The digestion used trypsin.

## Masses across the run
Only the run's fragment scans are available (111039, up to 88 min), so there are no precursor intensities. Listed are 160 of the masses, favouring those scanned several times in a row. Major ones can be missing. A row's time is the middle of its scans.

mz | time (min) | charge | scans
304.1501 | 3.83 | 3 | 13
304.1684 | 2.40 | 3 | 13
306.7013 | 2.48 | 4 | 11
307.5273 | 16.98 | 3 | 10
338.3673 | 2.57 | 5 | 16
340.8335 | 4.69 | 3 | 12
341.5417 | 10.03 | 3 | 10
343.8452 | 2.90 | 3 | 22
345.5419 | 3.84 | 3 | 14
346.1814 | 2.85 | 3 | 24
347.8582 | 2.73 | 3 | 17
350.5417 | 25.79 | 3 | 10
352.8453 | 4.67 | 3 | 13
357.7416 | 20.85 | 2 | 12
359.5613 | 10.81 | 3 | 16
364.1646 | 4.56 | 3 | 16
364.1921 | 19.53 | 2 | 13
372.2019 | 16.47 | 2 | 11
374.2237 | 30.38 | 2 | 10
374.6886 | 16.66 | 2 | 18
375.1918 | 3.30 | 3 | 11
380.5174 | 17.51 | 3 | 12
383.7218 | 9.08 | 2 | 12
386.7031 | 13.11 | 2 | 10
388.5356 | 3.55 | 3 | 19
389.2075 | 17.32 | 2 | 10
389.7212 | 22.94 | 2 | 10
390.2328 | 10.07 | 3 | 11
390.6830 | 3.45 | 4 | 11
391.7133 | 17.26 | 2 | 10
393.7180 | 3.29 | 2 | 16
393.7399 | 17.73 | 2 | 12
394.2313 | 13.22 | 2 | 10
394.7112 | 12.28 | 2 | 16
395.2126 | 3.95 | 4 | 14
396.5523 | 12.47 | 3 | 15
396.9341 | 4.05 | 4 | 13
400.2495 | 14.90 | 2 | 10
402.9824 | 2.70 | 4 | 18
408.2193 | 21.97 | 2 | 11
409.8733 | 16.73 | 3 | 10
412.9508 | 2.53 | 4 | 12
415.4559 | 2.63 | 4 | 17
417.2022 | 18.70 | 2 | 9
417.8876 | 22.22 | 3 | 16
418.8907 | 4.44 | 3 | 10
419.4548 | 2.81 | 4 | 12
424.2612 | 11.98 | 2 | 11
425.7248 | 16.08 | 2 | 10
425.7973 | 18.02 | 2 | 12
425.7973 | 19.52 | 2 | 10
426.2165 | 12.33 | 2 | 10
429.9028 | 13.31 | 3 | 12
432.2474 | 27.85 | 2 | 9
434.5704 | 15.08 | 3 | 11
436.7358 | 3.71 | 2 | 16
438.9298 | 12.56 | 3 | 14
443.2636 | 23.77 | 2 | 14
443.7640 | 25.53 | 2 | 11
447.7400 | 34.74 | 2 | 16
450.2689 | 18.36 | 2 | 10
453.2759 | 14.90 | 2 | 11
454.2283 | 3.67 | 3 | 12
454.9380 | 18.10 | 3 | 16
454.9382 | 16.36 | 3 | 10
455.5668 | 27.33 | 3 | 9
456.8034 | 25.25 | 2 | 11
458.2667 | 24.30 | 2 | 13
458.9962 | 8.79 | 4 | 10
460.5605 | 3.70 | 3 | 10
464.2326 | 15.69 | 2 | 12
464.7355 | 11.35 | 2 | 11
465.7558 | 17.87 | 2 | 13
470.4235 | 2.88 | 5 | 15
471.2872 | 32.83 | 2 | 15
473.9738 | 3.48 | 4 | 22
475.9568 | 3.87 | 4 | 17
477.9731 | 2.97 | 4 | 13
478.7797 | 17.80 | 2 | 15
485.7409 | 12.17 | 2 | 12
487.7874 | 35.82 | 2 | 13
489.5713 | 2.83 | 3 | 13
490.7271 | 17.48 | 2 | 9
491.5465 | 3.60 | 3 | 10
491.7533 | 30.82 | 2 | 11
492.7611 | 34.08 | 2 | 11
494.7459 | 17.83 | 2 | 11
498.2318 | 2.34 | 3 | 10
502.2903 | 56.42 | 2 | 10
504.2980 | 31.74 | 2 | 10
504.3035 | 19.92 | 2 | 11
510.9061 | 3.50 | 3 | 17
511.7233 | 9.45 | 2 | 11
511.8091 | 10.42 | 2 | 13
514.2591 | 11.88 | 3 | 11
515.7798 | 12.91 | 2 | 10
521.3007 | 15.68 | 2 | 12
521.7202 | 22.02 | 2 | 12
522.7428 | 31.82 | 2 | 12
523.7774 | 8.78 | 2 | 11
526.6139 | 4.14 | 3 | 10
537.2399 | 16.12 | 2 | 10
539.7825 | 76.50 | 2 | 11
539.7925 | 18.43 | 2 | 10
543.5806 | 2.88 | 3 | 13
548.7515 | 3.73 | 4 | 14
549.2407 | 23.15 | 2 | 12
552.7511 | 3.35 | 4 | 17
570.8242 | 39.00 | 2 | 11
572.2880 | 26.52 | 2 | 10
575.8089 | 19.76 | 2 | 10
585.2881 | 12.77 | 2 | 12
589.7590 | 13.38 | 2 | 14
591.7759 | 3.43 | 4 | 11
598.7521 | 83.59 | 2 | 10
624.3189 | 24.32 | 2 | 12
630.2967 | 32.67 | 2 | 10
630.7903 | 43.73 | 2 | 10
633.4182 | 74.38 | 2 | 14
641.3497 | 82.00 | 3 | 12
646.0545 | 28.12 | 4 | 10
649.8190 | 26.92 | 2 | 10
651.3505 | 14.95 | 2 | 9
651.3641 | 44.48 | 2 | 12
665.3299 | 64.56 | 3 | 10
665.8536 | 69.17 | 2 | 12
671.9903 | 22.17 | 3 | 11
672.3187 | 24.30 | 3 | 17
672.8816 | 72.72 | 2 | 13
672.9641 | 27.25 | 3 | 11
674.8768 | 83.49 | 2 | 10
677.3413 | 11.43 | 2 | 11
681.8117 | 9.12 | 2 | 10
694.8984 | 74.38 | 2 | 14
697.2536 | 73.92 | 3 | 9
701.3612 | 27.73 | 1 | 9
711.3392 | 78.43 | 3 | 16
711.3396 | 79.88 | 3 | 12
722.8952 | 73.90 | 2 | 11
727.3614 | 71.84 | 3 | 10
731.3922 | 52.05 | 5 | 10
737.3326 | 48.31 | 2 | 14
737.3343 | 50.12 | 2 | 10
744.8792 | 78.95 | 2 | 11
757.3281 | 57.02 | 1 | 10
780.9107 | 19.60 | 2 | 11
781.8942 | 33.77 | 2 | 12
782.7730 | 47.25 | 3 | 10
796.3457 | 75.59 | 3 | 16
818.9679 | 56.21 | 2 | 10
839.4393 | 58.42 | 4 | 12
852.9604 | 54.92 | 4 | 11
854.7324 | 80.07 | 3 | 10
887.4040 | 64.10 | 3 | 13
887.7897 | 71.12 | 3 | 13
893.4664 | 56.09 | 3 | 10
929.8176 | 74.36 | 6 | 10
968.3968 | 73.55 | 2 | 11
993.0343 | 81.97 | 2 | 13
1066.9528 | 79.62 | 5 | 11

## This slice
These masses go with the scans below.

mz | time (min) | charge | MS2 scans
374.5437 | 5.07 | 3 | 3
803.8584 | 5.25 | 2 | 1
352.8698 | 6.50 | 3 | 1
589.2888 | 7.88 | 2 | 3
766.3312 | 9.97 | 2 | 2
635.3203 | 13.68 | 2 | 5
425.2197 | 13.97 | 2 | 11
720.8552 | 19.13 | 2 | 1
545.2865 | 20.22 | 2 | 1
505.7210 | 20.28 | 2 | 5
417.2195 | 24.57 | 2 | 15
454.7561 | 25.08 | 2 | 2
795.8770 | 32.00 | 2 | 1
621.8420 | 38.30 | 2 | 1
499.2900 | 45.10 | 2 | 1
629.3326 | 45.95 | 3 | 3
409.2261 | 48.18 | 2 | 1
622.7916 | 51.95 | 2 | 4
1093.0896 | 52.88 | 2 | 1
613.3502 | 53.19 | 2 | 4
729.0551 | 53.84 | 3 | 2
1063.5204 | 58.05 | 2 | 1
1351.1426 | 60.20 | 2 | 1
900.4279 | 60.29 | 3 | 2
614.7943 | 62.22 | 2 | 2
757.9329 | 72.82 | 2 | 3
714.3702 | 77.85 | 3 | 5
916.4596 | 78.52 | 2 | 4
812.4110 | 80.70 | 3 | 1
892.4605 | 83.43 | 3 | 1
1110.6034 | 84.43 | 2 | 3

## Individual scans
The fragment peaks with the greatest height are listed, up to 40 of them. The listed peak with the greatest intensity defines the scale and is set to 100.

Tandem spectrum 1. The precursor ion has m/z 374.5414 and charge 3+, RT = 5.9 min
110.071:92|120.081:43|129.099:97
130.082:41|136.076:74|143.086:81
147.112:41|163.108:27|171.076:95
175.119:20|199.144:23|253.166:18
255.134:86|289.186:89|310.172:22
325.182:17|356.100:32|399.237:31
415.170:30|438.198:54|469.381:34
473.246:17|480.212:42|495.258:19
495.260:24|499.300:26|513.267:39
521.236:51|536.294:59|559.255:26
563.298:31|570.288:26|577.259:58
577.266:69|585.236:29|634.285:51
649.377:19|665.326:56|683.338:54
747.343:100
Annotation:
147.112	y1 +K
310.172	y2 +Y
473.246	y3 +Y
399.237	b3 +RLE
536.294	b4 +H
649.377	b5 +I
253.166	b2-NH3
110.071	H immonium
136.076	Y immonium
Candidate sequences:
- RLEHIYYK | very high

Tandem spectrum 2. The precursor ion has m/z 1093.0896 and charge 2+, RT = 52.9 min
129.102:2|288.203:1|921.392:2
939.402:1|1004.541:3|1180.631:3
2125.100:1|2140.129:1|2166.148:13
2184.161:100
Annotation:
288.203	y2 +LR
1004.541	y8
1180.631	b11
2184.161	p
Candidate sequences:
- RPLLISAAENDTIFPEELR selected as M+1 | low

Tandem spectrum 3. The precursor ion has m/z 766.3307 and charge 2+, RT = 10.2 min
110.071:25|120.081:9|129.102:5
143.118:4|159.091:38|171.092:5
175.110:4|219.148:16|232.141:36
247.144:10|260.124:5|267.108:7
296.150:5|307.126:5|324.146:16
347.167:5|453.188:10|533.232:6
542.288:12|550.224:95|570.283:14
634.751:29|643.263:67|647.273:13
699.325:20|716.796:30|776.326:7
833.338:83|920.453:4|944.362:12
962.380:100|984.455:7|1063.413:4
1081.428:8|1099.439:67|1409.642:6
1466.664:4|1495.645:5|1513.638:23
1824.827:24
Annotation:
232.141	y2 +GR
347.167	y3 +D
533.232	y5 +GE
647.273	y6 +N
833.338	y8 +GE
962.380	y9 +E
1099.439	y10 +H
550.224	y10^2
643.263	y11^2 +W
716.796	y12^2 +F
247.144	b2 +VF
570.283	b4 +WH
699.325	b5 +E
944.362	y9-H2O
1081.428	y10-H2O
634.751	y11-NH3^2
219.148	a2
542.288	a4
267.108	int. HE
296.150	int. WH-CO
324.146	int. WH
453.188	int. WHE
110.071	H immonium
120.081	F immonium
159.091	W immonium
Candidate sequences:
- VFWHEGENGEDGR | very high

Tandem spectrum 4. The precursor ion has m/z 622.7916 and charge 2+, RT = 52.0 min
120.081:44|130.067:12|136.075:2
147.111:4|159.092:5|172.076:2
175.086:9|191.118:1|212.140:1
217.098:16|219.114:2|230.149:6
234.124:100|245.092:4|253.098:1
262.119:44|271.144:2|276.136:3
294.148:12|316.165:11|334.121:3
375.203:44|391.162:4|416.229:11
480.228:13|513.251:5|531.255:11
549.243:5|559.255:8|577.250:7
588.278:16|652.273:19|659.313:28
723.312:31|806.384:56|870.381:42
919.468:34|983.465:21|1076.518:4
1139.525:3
Annotation:
147.111	y1 +K
294.148	y2 +M[Oxidation]
480.228	y3 +W
652.273	y5 +GD
723.312	y6 +A
870.381	y7 +F
983.465	y8 +L
262.119	b2 +NF
375.203	b3 +L
230.149	y2-CH4SO
276.136	y2-H2O
416.229	y3-CH4SO
531.255	y4-CH4SO
577.250	y4-H2O
588.278	y5-CH4SO
659.313	y6-CH4SO
806.384	y7-CH4SO
919.468	y8-CH4SO
245.092	b2-NH3
234.124	a2
191.118	int. FA-CO
219.114	int. FA
334.121	int. WM[Oxidation]
391.162	int. FAGD
120.081	F immonium
159.092	W immonium
Candidate sequences:
- NFLFAGDWM[Oxidation]K | very high

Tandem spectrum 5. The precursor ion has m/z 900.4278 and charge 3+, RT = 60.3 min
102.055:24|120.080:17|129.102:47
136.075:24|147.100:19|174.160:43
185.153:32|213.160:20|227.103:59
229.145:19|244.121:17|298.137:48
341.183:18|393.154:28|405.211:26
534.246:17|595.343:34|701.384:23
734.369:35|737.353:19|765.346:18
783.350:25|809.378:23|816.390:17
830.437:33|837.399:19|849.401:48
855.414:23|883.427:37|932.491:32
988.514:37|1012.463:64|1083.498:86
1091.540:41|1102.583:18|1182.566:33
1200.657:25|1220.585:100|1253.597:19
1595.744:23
Annotation:
405.211	y4
534.246	y5 +E
734.369	y7 +SL
849.401	y8 +D
1012.463	y9 +Y
1083.498	y10 +A
1182.566	y11 +V
1253.597	y12 +A
701.384	b6
1091.540	b10
1220.585	b11 +E
129.102	y1-H2O
830.437	b7-H2O
227.103	int. EP
102.055	E immonium
120.080	F immonium
136.075	Y immonium
Candidate sequences:
- IPVVEYFGGEEPEAVAYDSLESGNK | high

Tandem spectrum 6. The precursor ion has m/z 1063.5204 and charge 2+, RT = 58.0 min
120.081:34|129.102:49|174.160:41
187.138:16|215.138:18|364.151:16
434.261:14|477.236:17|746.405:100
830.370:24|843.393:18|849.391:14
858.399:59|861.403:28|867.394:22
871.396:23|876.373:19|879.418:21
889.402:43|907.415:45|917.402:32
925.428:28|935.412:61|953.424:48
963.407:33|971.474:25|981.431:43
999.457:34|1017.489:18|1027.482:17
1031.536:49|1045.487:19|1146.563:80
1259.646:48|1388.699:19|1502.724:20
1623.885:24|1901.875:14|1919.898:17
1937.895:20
Annotation:
434.261	y4
746.405	y7 +PSQ
1031.536	y10 +GDL
1146.563	y11 +D
1259.646	y12 +I
1388.699	y13 +E
1502.724	y14 +N
215.138	b2 +IT
477.236	b4 +FD
867.394	b7 +FNE
129.102	y1-H2O
849.391	b7-H2O
364.151	int. TFD
120.081	F immonium
Candidate sequences:
- ITFDFNEIDGDLPSQSVTK | very high

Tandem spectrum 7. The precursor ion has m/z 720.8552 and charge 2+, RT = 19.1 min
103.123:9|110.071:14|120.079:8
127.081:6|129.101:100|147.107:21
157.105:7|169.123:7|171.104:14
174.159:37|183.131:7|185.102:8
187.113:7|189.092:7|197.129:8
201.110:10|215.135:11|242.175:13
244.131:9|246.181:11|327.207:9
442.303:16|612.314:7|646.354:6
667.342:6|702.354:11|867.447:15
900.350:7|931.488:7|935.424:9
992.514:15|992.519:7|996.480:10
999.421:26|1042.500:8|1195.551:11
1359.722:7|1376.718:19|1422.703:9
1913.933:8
Annotation:
246.181	y2 +VK
442.303	y4 +PV
931.488	y8
900.350	b8
999.421	b9 +V
1195.551	b11 +PV
129.101	y1-H2O
935.424	b9-CH4SO
244.131	a3
110.071	H immonium
Candidate sequences:
- SPSTHNM[Oxidation]EVPVVK | low

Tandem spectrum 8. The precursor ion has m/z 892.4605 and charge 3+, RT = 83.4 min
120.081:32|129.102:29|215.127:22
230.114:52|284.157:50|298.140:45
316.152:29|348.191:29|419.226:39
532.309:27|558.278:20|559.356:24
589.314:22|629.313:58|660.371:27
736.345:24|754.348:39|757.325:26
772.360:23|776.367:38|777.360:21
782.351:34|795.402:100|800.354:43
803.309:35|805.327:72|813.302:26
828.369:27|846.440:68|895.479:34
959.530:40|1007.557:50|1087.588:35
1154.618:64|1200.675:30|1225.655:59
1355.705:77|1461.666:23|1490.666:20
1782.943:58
Annotation:
348.191	y3 +SNK
419.226	y4 +A
532.309	y5 +I
660.371	y6 +Q
846.440	y7 +W
959.530	y8 +L
1087.588	y9 +Q
1200.675	y10 +L
129.102	y1-H2O
284.157	b3-H2O
Candidate sequences:
- TSLISAVGQENEM[Oxidation]VLQLWQIASNK | high

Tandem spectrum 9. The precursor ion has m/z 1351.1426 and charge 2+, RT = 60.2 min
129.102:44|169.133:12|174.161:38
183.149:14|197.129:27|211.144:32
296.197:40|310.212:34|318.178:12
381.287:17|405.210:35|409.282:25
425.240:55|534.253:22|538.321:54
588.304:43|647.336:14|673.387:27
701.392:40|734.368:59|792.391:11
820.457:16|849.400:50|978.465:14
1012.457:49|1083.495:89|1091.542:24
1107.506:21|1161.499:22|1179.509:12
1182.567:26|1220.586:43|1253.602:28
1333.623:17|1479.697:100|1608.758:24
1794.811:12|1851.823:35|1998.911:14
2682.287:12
Annotation:
318.178	y3 +GNK
405.210	y4 +S
534.253	y5 +E
647.336	y6 +L
734.368	y7 +S
849.400	y8 +D
1012.457	y9 +Y
1083.495	y10 +A
1182.567	y11 +V
1253.602	y12 +A
1479.697	y14 +PE
1794.811	y17 +GEE
1851.823	y18 +G
1998.911	y19 +F
211.144	b2 +IP
310.212	b3 +V
409.282	b4 +V
538.321	b5 +E
701.392	b6 +Y
1091.542	b10
1220.586	b11 +E
129.102	y1-H2O
183.149	a2
381.287	a4
169.133	int. PV-CO
197.129	int. PV
296.197	int. PVV
425.240	int. PVVE
588.304	int. PVVEY
Candidate sequences:
- IPVVEYFGGEEPEAVAYDSLESGNK selected as M+2 | very high

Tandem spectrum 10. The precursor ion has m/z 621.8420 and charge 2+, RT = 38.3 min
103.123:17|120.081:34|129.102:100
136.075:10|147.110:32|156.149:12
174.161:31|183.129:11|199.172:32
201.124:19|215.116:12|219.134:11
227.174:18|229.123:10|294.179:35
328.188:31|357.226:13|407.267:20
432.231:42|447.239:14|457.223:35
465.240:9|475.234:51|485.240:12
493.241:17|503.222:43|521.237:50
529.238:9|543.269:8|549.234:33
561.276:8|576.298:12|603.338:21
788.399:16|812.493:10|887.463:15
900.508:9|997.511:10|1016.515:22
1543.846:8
Annotation:
147.110	y1 +K
432.231	y4 +PGM
561.276	y5 +E
788.399	y7 +NI
887.463	y8 +V
1016.515	y9 +E
227.174	b2 +IL
129.102	y1-H2O
543.269	y5-H2O
Candidate sequences:
- ILEVNIEPGMK | very high

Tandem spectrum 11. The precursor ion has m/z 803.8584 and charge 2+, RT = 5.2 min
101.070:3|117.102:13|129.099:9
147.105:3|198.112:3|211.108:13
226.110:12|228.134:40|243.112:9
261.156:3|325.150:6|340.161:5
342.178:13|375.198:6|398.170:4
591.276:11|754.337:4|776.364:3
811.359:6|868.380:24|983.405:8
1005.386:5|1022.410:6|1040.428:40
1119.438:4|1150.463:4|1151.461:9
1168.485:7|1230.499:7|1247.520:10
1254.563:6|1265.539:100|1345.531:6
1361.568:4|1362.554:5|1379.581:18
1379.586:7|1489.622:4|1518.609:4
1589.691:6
Annotation:
261.156	y2 +NK
375.198	y3 +N
591.276	y5 +SE
754.337	y6 +Y
811.359	y7 +G
868.380	y8 +G
983.405	y9 +D
1040.428	y10 +G
1168.485	y11 +Q
1265.539	y12 +P
1379.581	y13 +N
228.134	b2 +VQ
342.178	b3 +N
1022.410	y10-H2O
1151.461	y11-NH3
1247.520	y12-H2O
1361.568	y13-H2O
1362.554	y13-NH3
1489.622	y14-H2O
211.108	b2-NH3
325.150	b3-NH3
340.161	int. QNP
398.170	int. PQGD
101.070	Q immonium
Candidate sequences:
- VQNPQGDGGYSENNK | very high

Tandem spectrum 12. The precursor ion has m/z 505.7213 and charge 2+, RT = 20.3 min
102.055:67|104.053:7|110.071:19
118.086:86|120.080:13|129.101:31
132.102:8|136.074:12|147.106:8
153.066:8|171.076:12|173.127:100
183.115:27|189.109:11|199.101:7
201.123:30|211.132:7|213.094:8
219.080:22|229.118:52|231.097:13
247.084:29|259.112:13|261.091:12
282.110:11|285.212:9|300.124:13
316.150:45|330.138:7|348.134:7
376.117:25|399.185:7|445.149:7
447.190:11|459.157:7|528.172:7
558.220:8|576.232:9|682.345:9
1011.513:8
Annotation:
118.086	y1 +V
201.123	b2 +TV
316.150	b3 +D
447.190	b4 +M
576.232	b5 +E
229.118	y2-H2O
183.115	b2-H2O
558.220	b5-H2O
173.127	a2
231.097	int. TE
261.091	int. ME
376.117	int. DME
102.055	E immonium
104.053	M immonium
Candidate sequences:
- TVDMESTEV | very high

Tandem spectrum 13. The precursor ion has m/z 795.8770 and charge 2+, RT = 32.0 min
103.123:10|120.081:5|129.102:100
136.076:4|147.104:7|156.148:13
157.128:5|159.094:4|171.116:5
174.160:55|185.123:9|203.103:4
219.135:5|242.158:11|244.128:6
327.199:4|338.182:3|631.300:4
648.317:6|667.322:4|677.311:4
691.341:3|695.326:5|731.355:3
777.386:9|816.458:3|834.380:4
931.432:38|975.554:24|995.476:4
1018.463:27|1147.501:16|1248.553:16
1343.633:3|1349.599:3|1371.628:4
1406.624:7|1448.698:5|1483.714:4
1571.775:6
Annotation:
338.182	y2 +YR
648.317	y4 +YF
834.380	y6 +GE
931.432	y7 +P
1018.463	y8 +S
1147.501	y9 +E
1248.553	y10 +T
1349.599	y11 +T
1406.624	y12 +G
120.081	F immonium
136.076	Y immonium
Candidate sequences:
- LAGTTESPGEYFYR | very high

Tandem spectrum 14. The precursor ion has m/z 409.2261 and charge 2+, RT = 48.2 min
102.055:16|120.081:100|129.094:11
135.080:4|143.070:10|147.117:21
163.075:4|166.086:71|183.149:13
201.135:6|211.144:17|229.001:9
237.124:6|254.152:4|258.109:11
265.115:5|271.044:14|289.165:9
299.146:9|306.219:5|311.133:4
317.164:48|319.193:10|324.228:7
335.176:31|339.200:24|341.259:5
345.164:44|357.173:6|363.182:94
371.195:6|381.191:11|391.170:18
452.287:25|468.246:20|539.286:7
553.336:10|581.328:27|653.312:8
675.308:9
Annotation:
166.086	y1 +F
237.124	y2 +A
211.144	b2 +LP
324.228	b3 +I
452.287	b4 +Q
581.328	b5 +E
306.219	b3-H2O
183.149	a2
553.336	a5
339.200	int. PIQ
371.195	int. IQE
468.246	int. PIQE
539.286	int. PIQEA
102.055	E immonium
120.081	F immonium
Candidate sequences:
- LPIQEAF | high

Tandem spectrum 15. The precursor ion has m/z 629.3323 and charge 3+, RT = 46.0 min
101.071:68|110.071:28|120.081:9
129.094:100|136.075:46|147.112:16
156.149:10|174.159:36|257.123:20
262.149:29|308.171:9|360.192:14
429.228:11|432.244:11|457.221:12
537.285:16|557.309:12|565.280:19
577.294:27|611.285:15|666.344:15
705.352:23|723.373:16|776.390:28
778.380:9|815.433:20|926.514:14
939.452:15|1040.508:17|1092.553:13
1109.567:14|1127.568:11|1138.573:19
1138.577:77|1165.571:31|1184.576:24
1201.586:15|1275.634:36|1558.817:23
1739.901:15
Annotation:
147.112	y1 +K
432.244	y4 +AVD
666.344	y6 +YA
1138.577	y10
1275.634	y11 +H
723.373	y13^2 +AV
1558.817	y14 +I
815.433	y15^2 +A
257.123	b3 +GAQ
101.071	a2
308.171	int. AVH
110.071	H immonium
120.081	F immonium
136.075	Y immonium
Candidate sequences:
- GAQAIAVHPDFLYAAVDK | very high

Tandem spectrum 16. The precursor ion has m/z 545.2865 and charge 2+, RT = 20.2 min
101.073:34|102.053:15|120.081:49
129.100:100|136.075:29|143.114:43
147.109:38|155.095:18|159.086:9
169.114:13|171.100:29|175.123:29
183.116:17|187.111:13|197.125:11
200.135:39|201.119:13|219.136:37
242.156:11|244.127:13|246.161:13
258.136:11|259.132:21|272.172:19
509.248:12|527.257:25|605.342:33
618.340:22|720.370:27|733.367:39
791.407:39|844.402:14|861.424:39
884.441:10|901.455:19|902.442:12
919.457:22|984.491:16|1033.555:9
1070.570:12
Annotation:
272.172	y2 +PR
605.342	y5 +GYI
720.370	y6 +D
791.407	y7 +A
919.457	y8 +Q
901.455	y8-H2O
902.442	y8-NH3
136.075	Y immonium
Candidate sequences:
- GIQADGYIPR | very high

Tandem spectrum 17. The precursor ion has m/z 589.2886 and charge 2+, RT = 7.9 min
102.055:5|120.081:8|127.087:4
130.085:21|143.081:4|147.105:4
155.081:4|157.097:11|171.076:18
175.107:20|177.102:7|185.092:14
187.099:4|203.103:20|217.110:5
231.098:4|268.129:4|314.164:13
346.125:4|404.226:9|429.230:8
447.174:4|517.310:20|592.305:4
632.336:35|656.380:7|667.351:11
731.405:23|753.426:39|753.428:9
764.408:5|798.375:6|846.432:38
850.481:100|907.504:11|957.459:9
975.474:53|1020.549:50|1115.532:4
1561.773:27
Annotation:
404.226	y3 +TQR
517.310	y4 +L
632.336	y5 +D
731.405	y6 +V
846.432	y7 +D
975.474	y8 +E
203.103	b2 +TT
447.174	b4 +ED
957.459	y8-H2O
185.092	b2-H2O
175.107	a2
346.125	int. TED
102.055	E immonium
Candidate sequences:
- TTEDVDLTQR | very high

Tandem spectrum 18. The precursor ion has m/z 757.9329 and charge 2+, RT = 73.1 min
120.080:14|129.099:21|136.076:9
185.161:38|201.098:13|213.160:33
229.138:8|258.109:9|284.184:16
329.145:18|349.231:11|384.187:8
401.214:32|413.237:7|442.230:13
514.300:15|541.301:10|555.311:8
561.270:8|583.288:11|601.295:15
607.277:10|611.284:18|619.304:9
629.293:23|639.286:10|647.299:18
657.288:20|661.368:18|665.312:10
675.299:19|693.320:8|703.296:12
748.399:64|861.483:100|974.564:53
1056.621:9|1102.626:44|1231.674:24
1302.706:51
Annotation:
401.214	y3 +PER
514.300	y4 +L
661.368	y5 +F
748.399	y6 +S
861.483	y7 +L
974.564	y8 +I
1102.626	y9 +Q
1231.674	y10 +E
1302.706	y11 +A
213.160	b2 +VL
413.237	b4 +AE
541.301	b5 +Q
384.187	y3-NH3
258.109	int. EQ
329.145	int. AEQ
442.230	int. LAEQ
120.080	F immonium
Candidate sequences:
- VLAEQILSFLPER | very high

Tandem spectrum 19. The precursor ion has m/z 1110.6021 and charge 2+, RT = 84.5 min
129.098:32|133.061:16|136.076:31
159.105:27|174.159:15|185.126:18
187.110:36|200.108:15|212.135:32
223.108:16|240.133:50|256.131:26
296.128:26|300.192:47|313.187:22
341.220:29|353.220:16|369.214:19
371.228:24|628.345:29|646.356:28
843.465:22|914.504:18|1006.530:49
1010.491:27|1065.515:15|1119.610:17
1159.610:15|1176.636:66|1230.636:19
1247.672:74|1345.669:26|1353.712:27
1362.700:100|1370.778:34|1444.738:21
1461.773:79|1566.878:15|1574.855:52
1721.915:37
Annotation:
133.061	y1 +N
1006.530	y9
1119.610	y10 +I
1176.636	y11 +G
1247.672	y12 +A
1362.700	y13 +D
1461.773	y14 +V
1574.855	y15 +L
1721.915	y16 +F
187.110	b2 +SV
300.192	b3 +L
371.228	b4 +A
646.356	b6 +QF
1370.778	b13
1159.610	y11-NH3
1230.636	y12-NH3
1345.669	y13-NH3
1444.738	y14-NH3
353.220	b4-H2O
628.345	b6-H2O
313.187	int. LAQ
136.076	Y immonium
Candidate sequences:
- SVLAQFLVDAGIRPVSIASYN | very high

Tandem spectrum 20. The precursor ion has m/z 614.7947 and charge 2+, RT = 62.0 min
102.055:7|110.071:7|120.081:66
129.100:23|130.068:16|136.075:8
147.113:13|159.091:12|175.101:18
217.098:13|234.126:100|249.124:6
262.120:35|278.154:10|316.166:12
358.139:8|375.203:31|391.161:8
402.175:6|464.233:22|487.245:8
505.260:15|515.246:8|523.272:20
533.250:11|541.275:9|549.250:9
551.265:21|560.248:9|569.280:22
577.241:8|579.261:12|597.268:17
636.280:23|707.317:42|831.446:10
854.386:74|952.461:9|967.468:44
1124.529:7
Compared with scan 4, this peptide measures about 15.99 Da lighter. Recurring here: that scan's b2, b3 and y1. Moved by the same mass: that scan's y2 to 278.154, y3 to 464.233, y5 to 636.280, y6 to 707.317, y7 to 854.386.
Annotation:
147.113	y1 +K
278.154	y2 +M
464.233	y3 +W
579.261	y4 +D
636.280	y5 +G
707.317	y6 +A
854.386	y7 +F
967.468	y8 +L
262.120	b2 +NF
375.203	b3 +L
234.126	a2
391.161	int. FAGD
120.081	F immonium
159.091	W immonium
Candidate sequences:
- NFLFAGDWMK | very high

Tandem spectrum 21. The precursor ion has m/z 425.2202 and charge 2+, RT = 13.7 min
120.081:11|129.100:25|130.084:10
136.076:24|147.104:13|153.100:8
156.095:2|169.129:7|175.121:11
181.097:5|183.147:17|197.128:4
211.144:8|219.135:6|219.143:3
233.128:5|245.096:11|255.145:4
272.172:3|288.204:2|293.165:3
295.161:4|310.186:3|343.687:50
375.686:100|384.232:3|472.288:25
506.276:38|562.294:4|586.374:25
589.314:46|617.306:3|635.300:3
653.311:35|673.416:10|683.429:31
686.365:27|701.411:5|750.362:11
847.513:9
Annotation:
175.121	y1 +R
288.204	y2 +L
506.276	y4 +MS
653.311	y5 +M[Oxidation]
750.362	y6 +P
375.686	y6^2
197.128	b2 +VP
589.314	y5-CH4SO
635.300	y5-H2O
686.365	y6-CH4SO
343.687	y6-CH4SO^2
Candidate sequences:
- VPM[Oxidation]MSLR | very high

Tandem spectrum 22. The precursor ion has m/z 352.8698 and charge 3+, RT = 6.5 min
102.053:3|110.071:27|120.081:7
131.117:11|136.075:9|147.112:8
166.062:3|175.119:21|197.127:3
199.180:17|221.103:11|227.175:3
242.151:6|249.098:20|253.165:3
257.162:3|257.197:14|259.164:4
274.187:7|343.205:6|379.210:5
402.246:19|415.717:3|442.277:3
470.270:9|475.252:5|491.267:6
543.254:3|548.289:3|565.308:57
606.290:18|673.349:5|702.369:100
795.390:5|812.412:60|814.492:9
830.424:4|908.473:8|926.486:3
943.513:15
Annotation:
175.119	y1 +R
274.187	y2 +V
402.246	y3 +Q
565.308	y4 +Y
702.369	y5 +H
830.424	y6 +Q
415.717	y6^2
943.513	y7 +L
227.175	b2 +LL
257.162	y2-NH3
926.486	y7-NH3
199.180	a2
242.151	int. LQ
379.210	int. LQH
110.071	H immonium
136.075	Y immonium
Candidate sequences:
- LLQHYQVR | very high

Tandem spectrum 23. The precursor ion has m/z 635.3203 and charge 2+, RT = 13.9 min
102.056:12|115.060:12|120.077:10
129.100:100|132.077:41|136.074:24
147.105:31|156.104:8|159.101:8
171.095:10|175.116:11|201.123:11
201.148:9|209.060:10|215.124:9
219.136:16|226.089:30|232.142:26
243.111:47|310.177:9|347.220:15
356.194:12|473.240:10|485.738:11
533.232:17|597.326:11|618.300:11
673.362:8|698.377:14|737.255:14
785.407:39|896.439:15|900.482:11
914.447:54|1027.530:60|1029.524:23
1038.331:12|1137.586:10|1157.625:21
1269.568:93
Annotation:
597.326	y5
698.377	y6 +T
785.407	y7 +S
914.447	y8 +E
1027.530	y9 +L
243.111	b2 +NQ
356.194	b3 +L
896.439	y8-H2O
1137.586	y10-H2O
102.056	E immonium
136.074	Y immonium
Candidate sequences:
- NQLESTSYSLK | very high

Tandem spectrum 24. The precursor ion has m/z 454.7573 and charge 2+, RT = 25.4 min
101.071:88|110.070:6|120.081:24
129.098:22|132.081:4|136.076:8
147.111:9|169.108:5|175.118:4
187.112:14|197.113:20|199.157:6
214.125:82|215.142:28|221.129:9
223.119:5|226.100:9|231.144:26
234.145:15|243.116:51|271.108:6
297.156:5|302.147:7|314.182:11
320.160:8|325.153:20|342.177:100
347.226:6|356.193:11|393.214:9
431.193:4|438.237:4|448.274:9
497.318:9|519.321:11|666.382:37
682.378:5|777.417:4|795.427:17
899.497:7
Annotation:
147.111	y1 +K
234.145	y2 +S
347.226	y3 +I
448.274	y4 +T
519.321	y5 +A
666.382	y6 +F
795.427	y7 +E
777.417	y7-H2O
215.142	a2
302.147	int. FAT-H2O
320.160	int. FAT
120.081	F immonium
Candidate sequences:
- LEFATISK | very high

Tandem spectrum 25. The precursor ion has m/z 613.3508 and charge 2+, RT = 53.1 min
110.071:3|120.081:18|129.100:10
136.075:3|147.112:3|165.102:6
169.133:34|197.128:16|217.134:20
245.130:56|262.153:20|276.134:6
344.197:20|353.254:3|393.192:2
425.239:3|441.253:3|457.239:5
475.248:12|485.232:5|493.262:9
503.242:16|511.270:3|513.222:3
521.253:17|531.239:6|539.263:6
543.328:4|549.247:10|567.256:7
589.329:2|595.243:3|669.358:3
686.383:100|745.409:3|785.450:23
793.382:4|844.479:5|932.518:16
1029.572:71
Annotation:
262.153	y2 +SR
589.329	y5 +VLD
686.383	y6 +P
785.450	y7 +V
932.518	y8 +F
1029.572	y9 +P
197.128	b2 +PV
441.253	b4 +PF
669.358	y6-NH3
169.133	a2
217.134	int. PF-CO
245.130	int. PF
344.197	int. VPF
425.239	int. PVLD
120.081	F immonium
Candidate sequences:
- PVPFVPVLDSR | very high

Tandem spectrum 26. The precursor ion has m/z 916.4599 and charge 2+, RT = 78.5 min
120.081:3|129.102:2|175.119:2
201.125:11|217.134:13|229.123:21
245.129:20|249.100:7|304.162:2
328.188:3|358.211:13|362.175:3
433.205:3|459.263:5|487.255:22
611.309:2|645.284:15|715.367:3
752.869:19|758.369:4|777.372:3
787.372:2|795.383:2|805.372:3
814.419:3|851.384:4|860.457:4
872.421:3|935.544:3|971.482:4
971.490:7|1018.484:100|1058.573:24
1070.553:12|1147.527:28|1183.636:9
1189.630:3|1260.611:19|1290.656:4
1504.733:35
Annotation:
175.119	y1 +R
304.162	y2 +E
433.205	y3 +E
645.284	y5 +PD
758.369	y6 +L
1018.484	y8 +PY
1147.527	y9 +E
1260.611	y10 +L
1504.733	y12 +PF
752.869	y12^2
328.188	b3 +DLV
201.125	a2
217.134	int. PF-CO
245.129	int. PF
358.211	int. PFL
487.255	int. PFLE
120.081	F immonium
Candidate sequences:
- DLVPFLEPYLPDEER | very high

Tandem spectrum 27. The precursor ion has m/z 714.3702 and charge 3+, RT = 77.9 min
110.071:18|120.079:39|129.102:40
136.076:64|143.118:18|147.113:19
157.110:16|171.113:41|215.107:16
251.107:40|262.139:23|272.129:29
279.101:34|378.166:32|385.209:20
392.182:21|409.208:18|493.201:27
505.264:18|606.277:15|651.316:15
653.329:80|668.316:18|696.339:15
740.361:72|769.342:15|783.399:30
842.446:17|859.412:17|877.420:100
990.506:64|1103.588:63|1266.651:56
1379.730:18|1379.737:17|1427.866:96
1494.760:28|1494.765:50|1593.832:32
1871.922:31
Annotation:
147.113	y1 +K
262.139	y2 +D
409.208	y3 +F
653.329	y5 +PF
740.361	y6 +S
877.420	y7 +H
990.506	y8 +I
1103.588	y9 +L
1266.651	y10 +Y
1379.737	y11 +L
1494.760	y12 +D
1593.832	y13 +V
1871.922	y15 +DY
171.113	b2 +LG
385.209	b4 +VD
129.102	y1-H2O
392.182	y3-NH3
859.412	y7-H2O
143.118	a2
378.166	int. VDY
505.264	int. DLYL
110.071	H immonium
120.079	F immonium
136.076	Y immonium
Candidate sequences:
- LGVDYVDLYLIHSPFFDK | very high

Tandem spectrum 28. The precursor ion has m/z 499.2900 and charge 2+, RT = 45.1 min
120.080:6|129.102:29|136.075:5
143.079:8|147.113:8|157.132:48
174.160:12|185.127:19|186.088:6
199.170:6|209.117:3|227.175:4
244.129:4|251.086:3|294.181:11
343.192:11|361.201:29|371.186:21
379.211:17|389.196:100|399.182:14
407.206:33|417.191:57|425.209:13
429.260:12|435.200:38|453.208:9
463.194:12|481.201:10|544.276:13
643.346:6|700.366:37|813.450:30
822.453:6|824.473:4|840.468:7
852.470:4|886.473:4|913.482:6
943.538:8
Annotation:
147.113	y1 +K
294.181	y2 +F
544.276	y4 +SY
643.346	y5 +V
700.366	y6 +G
813.450	y7 +L
185.127	b2 +AL
129.102	y1-H2O
157.132	a2
244.129	int. GVS
120.080	F immonium
136.075	Y immonium
Candidate sequences:
- ALLGVSYFK | very high

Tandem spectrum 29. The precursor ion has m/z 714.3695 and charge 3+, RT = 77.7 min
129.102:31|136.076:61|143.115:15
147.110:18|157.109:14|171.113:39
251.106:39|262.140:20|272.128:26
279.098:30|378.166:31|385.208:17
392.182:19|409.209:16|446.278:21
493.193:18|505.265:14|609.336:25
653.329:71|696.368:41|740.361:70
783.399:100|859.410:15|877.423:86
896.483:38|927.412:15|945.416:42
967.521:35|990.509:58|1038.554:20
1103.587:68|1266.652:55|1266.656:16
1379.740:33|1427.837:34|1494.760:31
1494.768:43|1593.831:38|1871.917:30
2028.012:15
The same precursor as scan 27 and at about the same time. Shared peaks include that scan's y7, y8, y9, y10, y11, y12, y13 and y15.
Annotation:
147.110	y1 +K
262.140	y2 +D
409.209	y3 +F
653.329	y5 +PF
740.361	y6 +S
877.423	y7 +H
990.509	y8 +I
1103.587	y9 +L
1266.652	y10 +Y
1379.740	y11 +L
1494.760	y12 +D
1593.831	y13 +V
1871.917	y15 +DY
2028.012	y17 +GV
171.113	b2 +LG
385.208	b4 +VD
129.102	y1-H2O
392.182	y3-NH3
859.410	y7-H2O
279.098	int. DY
378.166	int. VDY
493.193	int. DYVD
505.265	int. DLYL
136.076	Y immonium
Candidate sequences:
- LGVDYVDLYLIHSPFFDK | very high

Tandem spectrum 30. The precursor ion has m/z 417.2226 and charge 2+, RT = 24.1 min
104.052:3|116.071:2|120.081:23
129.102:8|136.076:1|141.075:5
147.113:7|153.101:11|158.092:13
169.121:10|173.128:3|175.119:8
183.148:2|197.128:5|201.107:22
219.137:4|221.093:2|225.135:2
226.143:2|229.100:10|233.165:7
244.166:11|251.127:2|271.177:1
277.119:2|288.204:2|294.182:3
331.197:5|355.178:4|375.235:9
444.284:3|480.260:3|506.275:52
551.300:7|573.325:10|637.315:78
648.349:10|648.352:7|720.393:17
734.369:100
Relative to scan 21, the neutral mass is about 16.00 Da lighter. Recurring here: that scan's b2, y1, y2 and y4. Moved by the same mass: that scan's y5 to 637.315, y6 to 734.369.
Annotation:
175.119	y1 +R
288.204	y2 +L
375.235	y3 +S
506.275	y4 +M
637.315	y5 +M
734.369	y6 +P
197.128	b2 +VP
158.092	y1-NH3
271.177	y2-NH3
201.107	int. PM-CO
229.100	int. PM
104.052	M immonium
Candidate sequences:
- VPMMSLR | very high

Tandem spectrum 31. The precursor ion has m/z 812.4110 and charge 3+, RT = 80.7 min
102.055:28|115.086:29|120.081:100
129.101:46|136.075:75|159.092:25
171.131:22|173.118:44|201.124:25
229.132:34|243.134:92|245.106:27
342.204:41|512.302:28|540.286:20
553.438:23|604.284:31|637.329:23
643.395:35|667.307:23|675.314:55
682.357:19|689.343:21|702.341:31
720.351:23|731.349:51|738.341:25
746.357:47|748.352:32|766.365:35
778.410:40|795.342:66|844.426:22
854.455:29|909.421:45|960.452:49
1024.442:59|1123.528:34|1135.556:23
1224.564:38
Annotation:
604.284	y4
675.314	y5 +A
746.357	y6 +A
909.421	y7 +Y
1024.442	y8 +D
1123.528	y9 +V
1224.564	y10 +T
243.134	b2 +IE
342.204	b3 +V
512.302	b5 +VA
854.455	b8 +IND
129.101	y1-H2O
540.286	y4-CH4SO
682.357	y6-CH4SO
960.452	y8-CH4SO
201.124	int. TV
102.055	E immonium
120.081	F immonium
136.075	Y immonium
Candidate sequences:
- IEVVAINDPFITVDYAAYM[Oxidation]FK | very high

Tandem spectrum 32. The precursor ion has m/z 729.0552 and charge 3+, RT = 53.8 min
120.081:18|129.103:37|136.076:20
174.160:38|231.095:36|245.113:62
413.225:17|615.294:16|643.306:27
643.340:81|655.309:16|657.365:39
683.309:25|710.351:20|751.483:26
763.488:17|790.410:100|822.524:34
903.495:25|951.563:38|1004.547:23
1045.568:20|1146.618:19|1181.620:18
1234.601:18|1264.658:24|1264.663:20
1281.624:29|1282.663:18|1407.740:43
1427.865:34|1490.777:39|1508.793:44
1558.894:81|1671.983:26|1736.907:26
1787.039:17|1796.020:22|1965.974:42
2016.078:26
Annotation:
643.340	y5
790.410	y6 +F
903.495	y7 +I
1004.547	y8 +T
1234.601	y10 +N[Deamidated]D
751.483	b7
822.524	b8 +A
951.563	b9 +E
1181.620	b11 +N[Deamidated]D
1282.663	b12 +T
1264.658	b12-H2O
120.081	F immonium
Candidate sequences:
- RPLLISAAEN[Deamidated]DTIFPEELR | high

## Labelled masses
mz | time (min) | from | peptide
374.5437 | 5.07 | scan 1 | RLEHIYYK
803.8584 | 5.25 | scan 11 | VQNPQGDGGYSENNK
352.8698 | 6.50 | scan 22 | LLQHYQVR
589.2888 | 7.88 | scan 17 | TTEDVDLTQR
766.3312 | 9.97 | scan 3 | VFWHEGENGEDGR
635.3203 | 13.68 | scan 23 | NQLESTSYSLK
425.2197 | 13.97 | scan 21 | VPM[Oxidation]MSLR
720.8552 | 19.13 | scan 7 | SPSTHNM[Oxidation]EVPVVK (only a guess)
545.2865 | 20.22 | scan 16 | GIQADGYIPR
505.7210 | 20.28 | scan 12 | TVDMESTEV
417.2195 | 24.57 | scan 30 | VPMMSLR
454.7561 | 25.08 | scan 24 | LEFATISK
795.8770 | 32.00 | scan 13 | LAGTTESPGEYFYR
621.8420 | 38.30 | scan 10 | ILEVNIEPGMK
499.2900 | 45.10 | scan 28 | ALLGVSYFK
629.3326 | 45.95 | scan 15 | GAQAIAVHPDFLYAAVDK
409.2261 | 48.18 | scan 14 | LPIQEAF
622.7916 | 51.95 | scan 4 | NFLFAGDWM[Oxidation]K
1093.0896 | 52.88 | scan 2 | RPLLISAAENDTIFPEELR selected as M+1 (uncertain)
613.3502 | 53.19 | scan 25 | PVPFVPVLDSR
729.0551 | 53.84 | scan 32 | RPLLISAAEN[Deamidated]DTIFPEELR
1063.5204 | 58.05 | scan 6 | ITFDFNEIDGDLPSQSVTK
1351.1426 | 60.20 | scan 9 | IPVVEYFGGEEPEAVAYDSLESGNK selected as M+2
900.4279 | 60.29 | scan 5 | IPVVEYFGGEEPEAVAYDSLESGNK
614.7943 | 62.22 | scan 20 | NFLFAGDWMK
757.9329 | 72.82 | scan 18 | VLAEQILSFLPER
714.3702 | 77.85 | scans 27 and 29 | LGVDYVDLYLIHSPFFDK
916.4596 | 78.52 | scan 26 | DLVPFLEPYLPDEER
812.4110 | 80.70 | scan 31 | IEVVAINDPFITVDYAAYM[Oxidation]FK
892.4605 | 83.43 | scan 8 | TSLISAVGQENEM[Oxidation]VLQLWQIASNK
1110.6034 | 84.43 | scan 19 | SVLAQFLVDAGIRPVSIASYN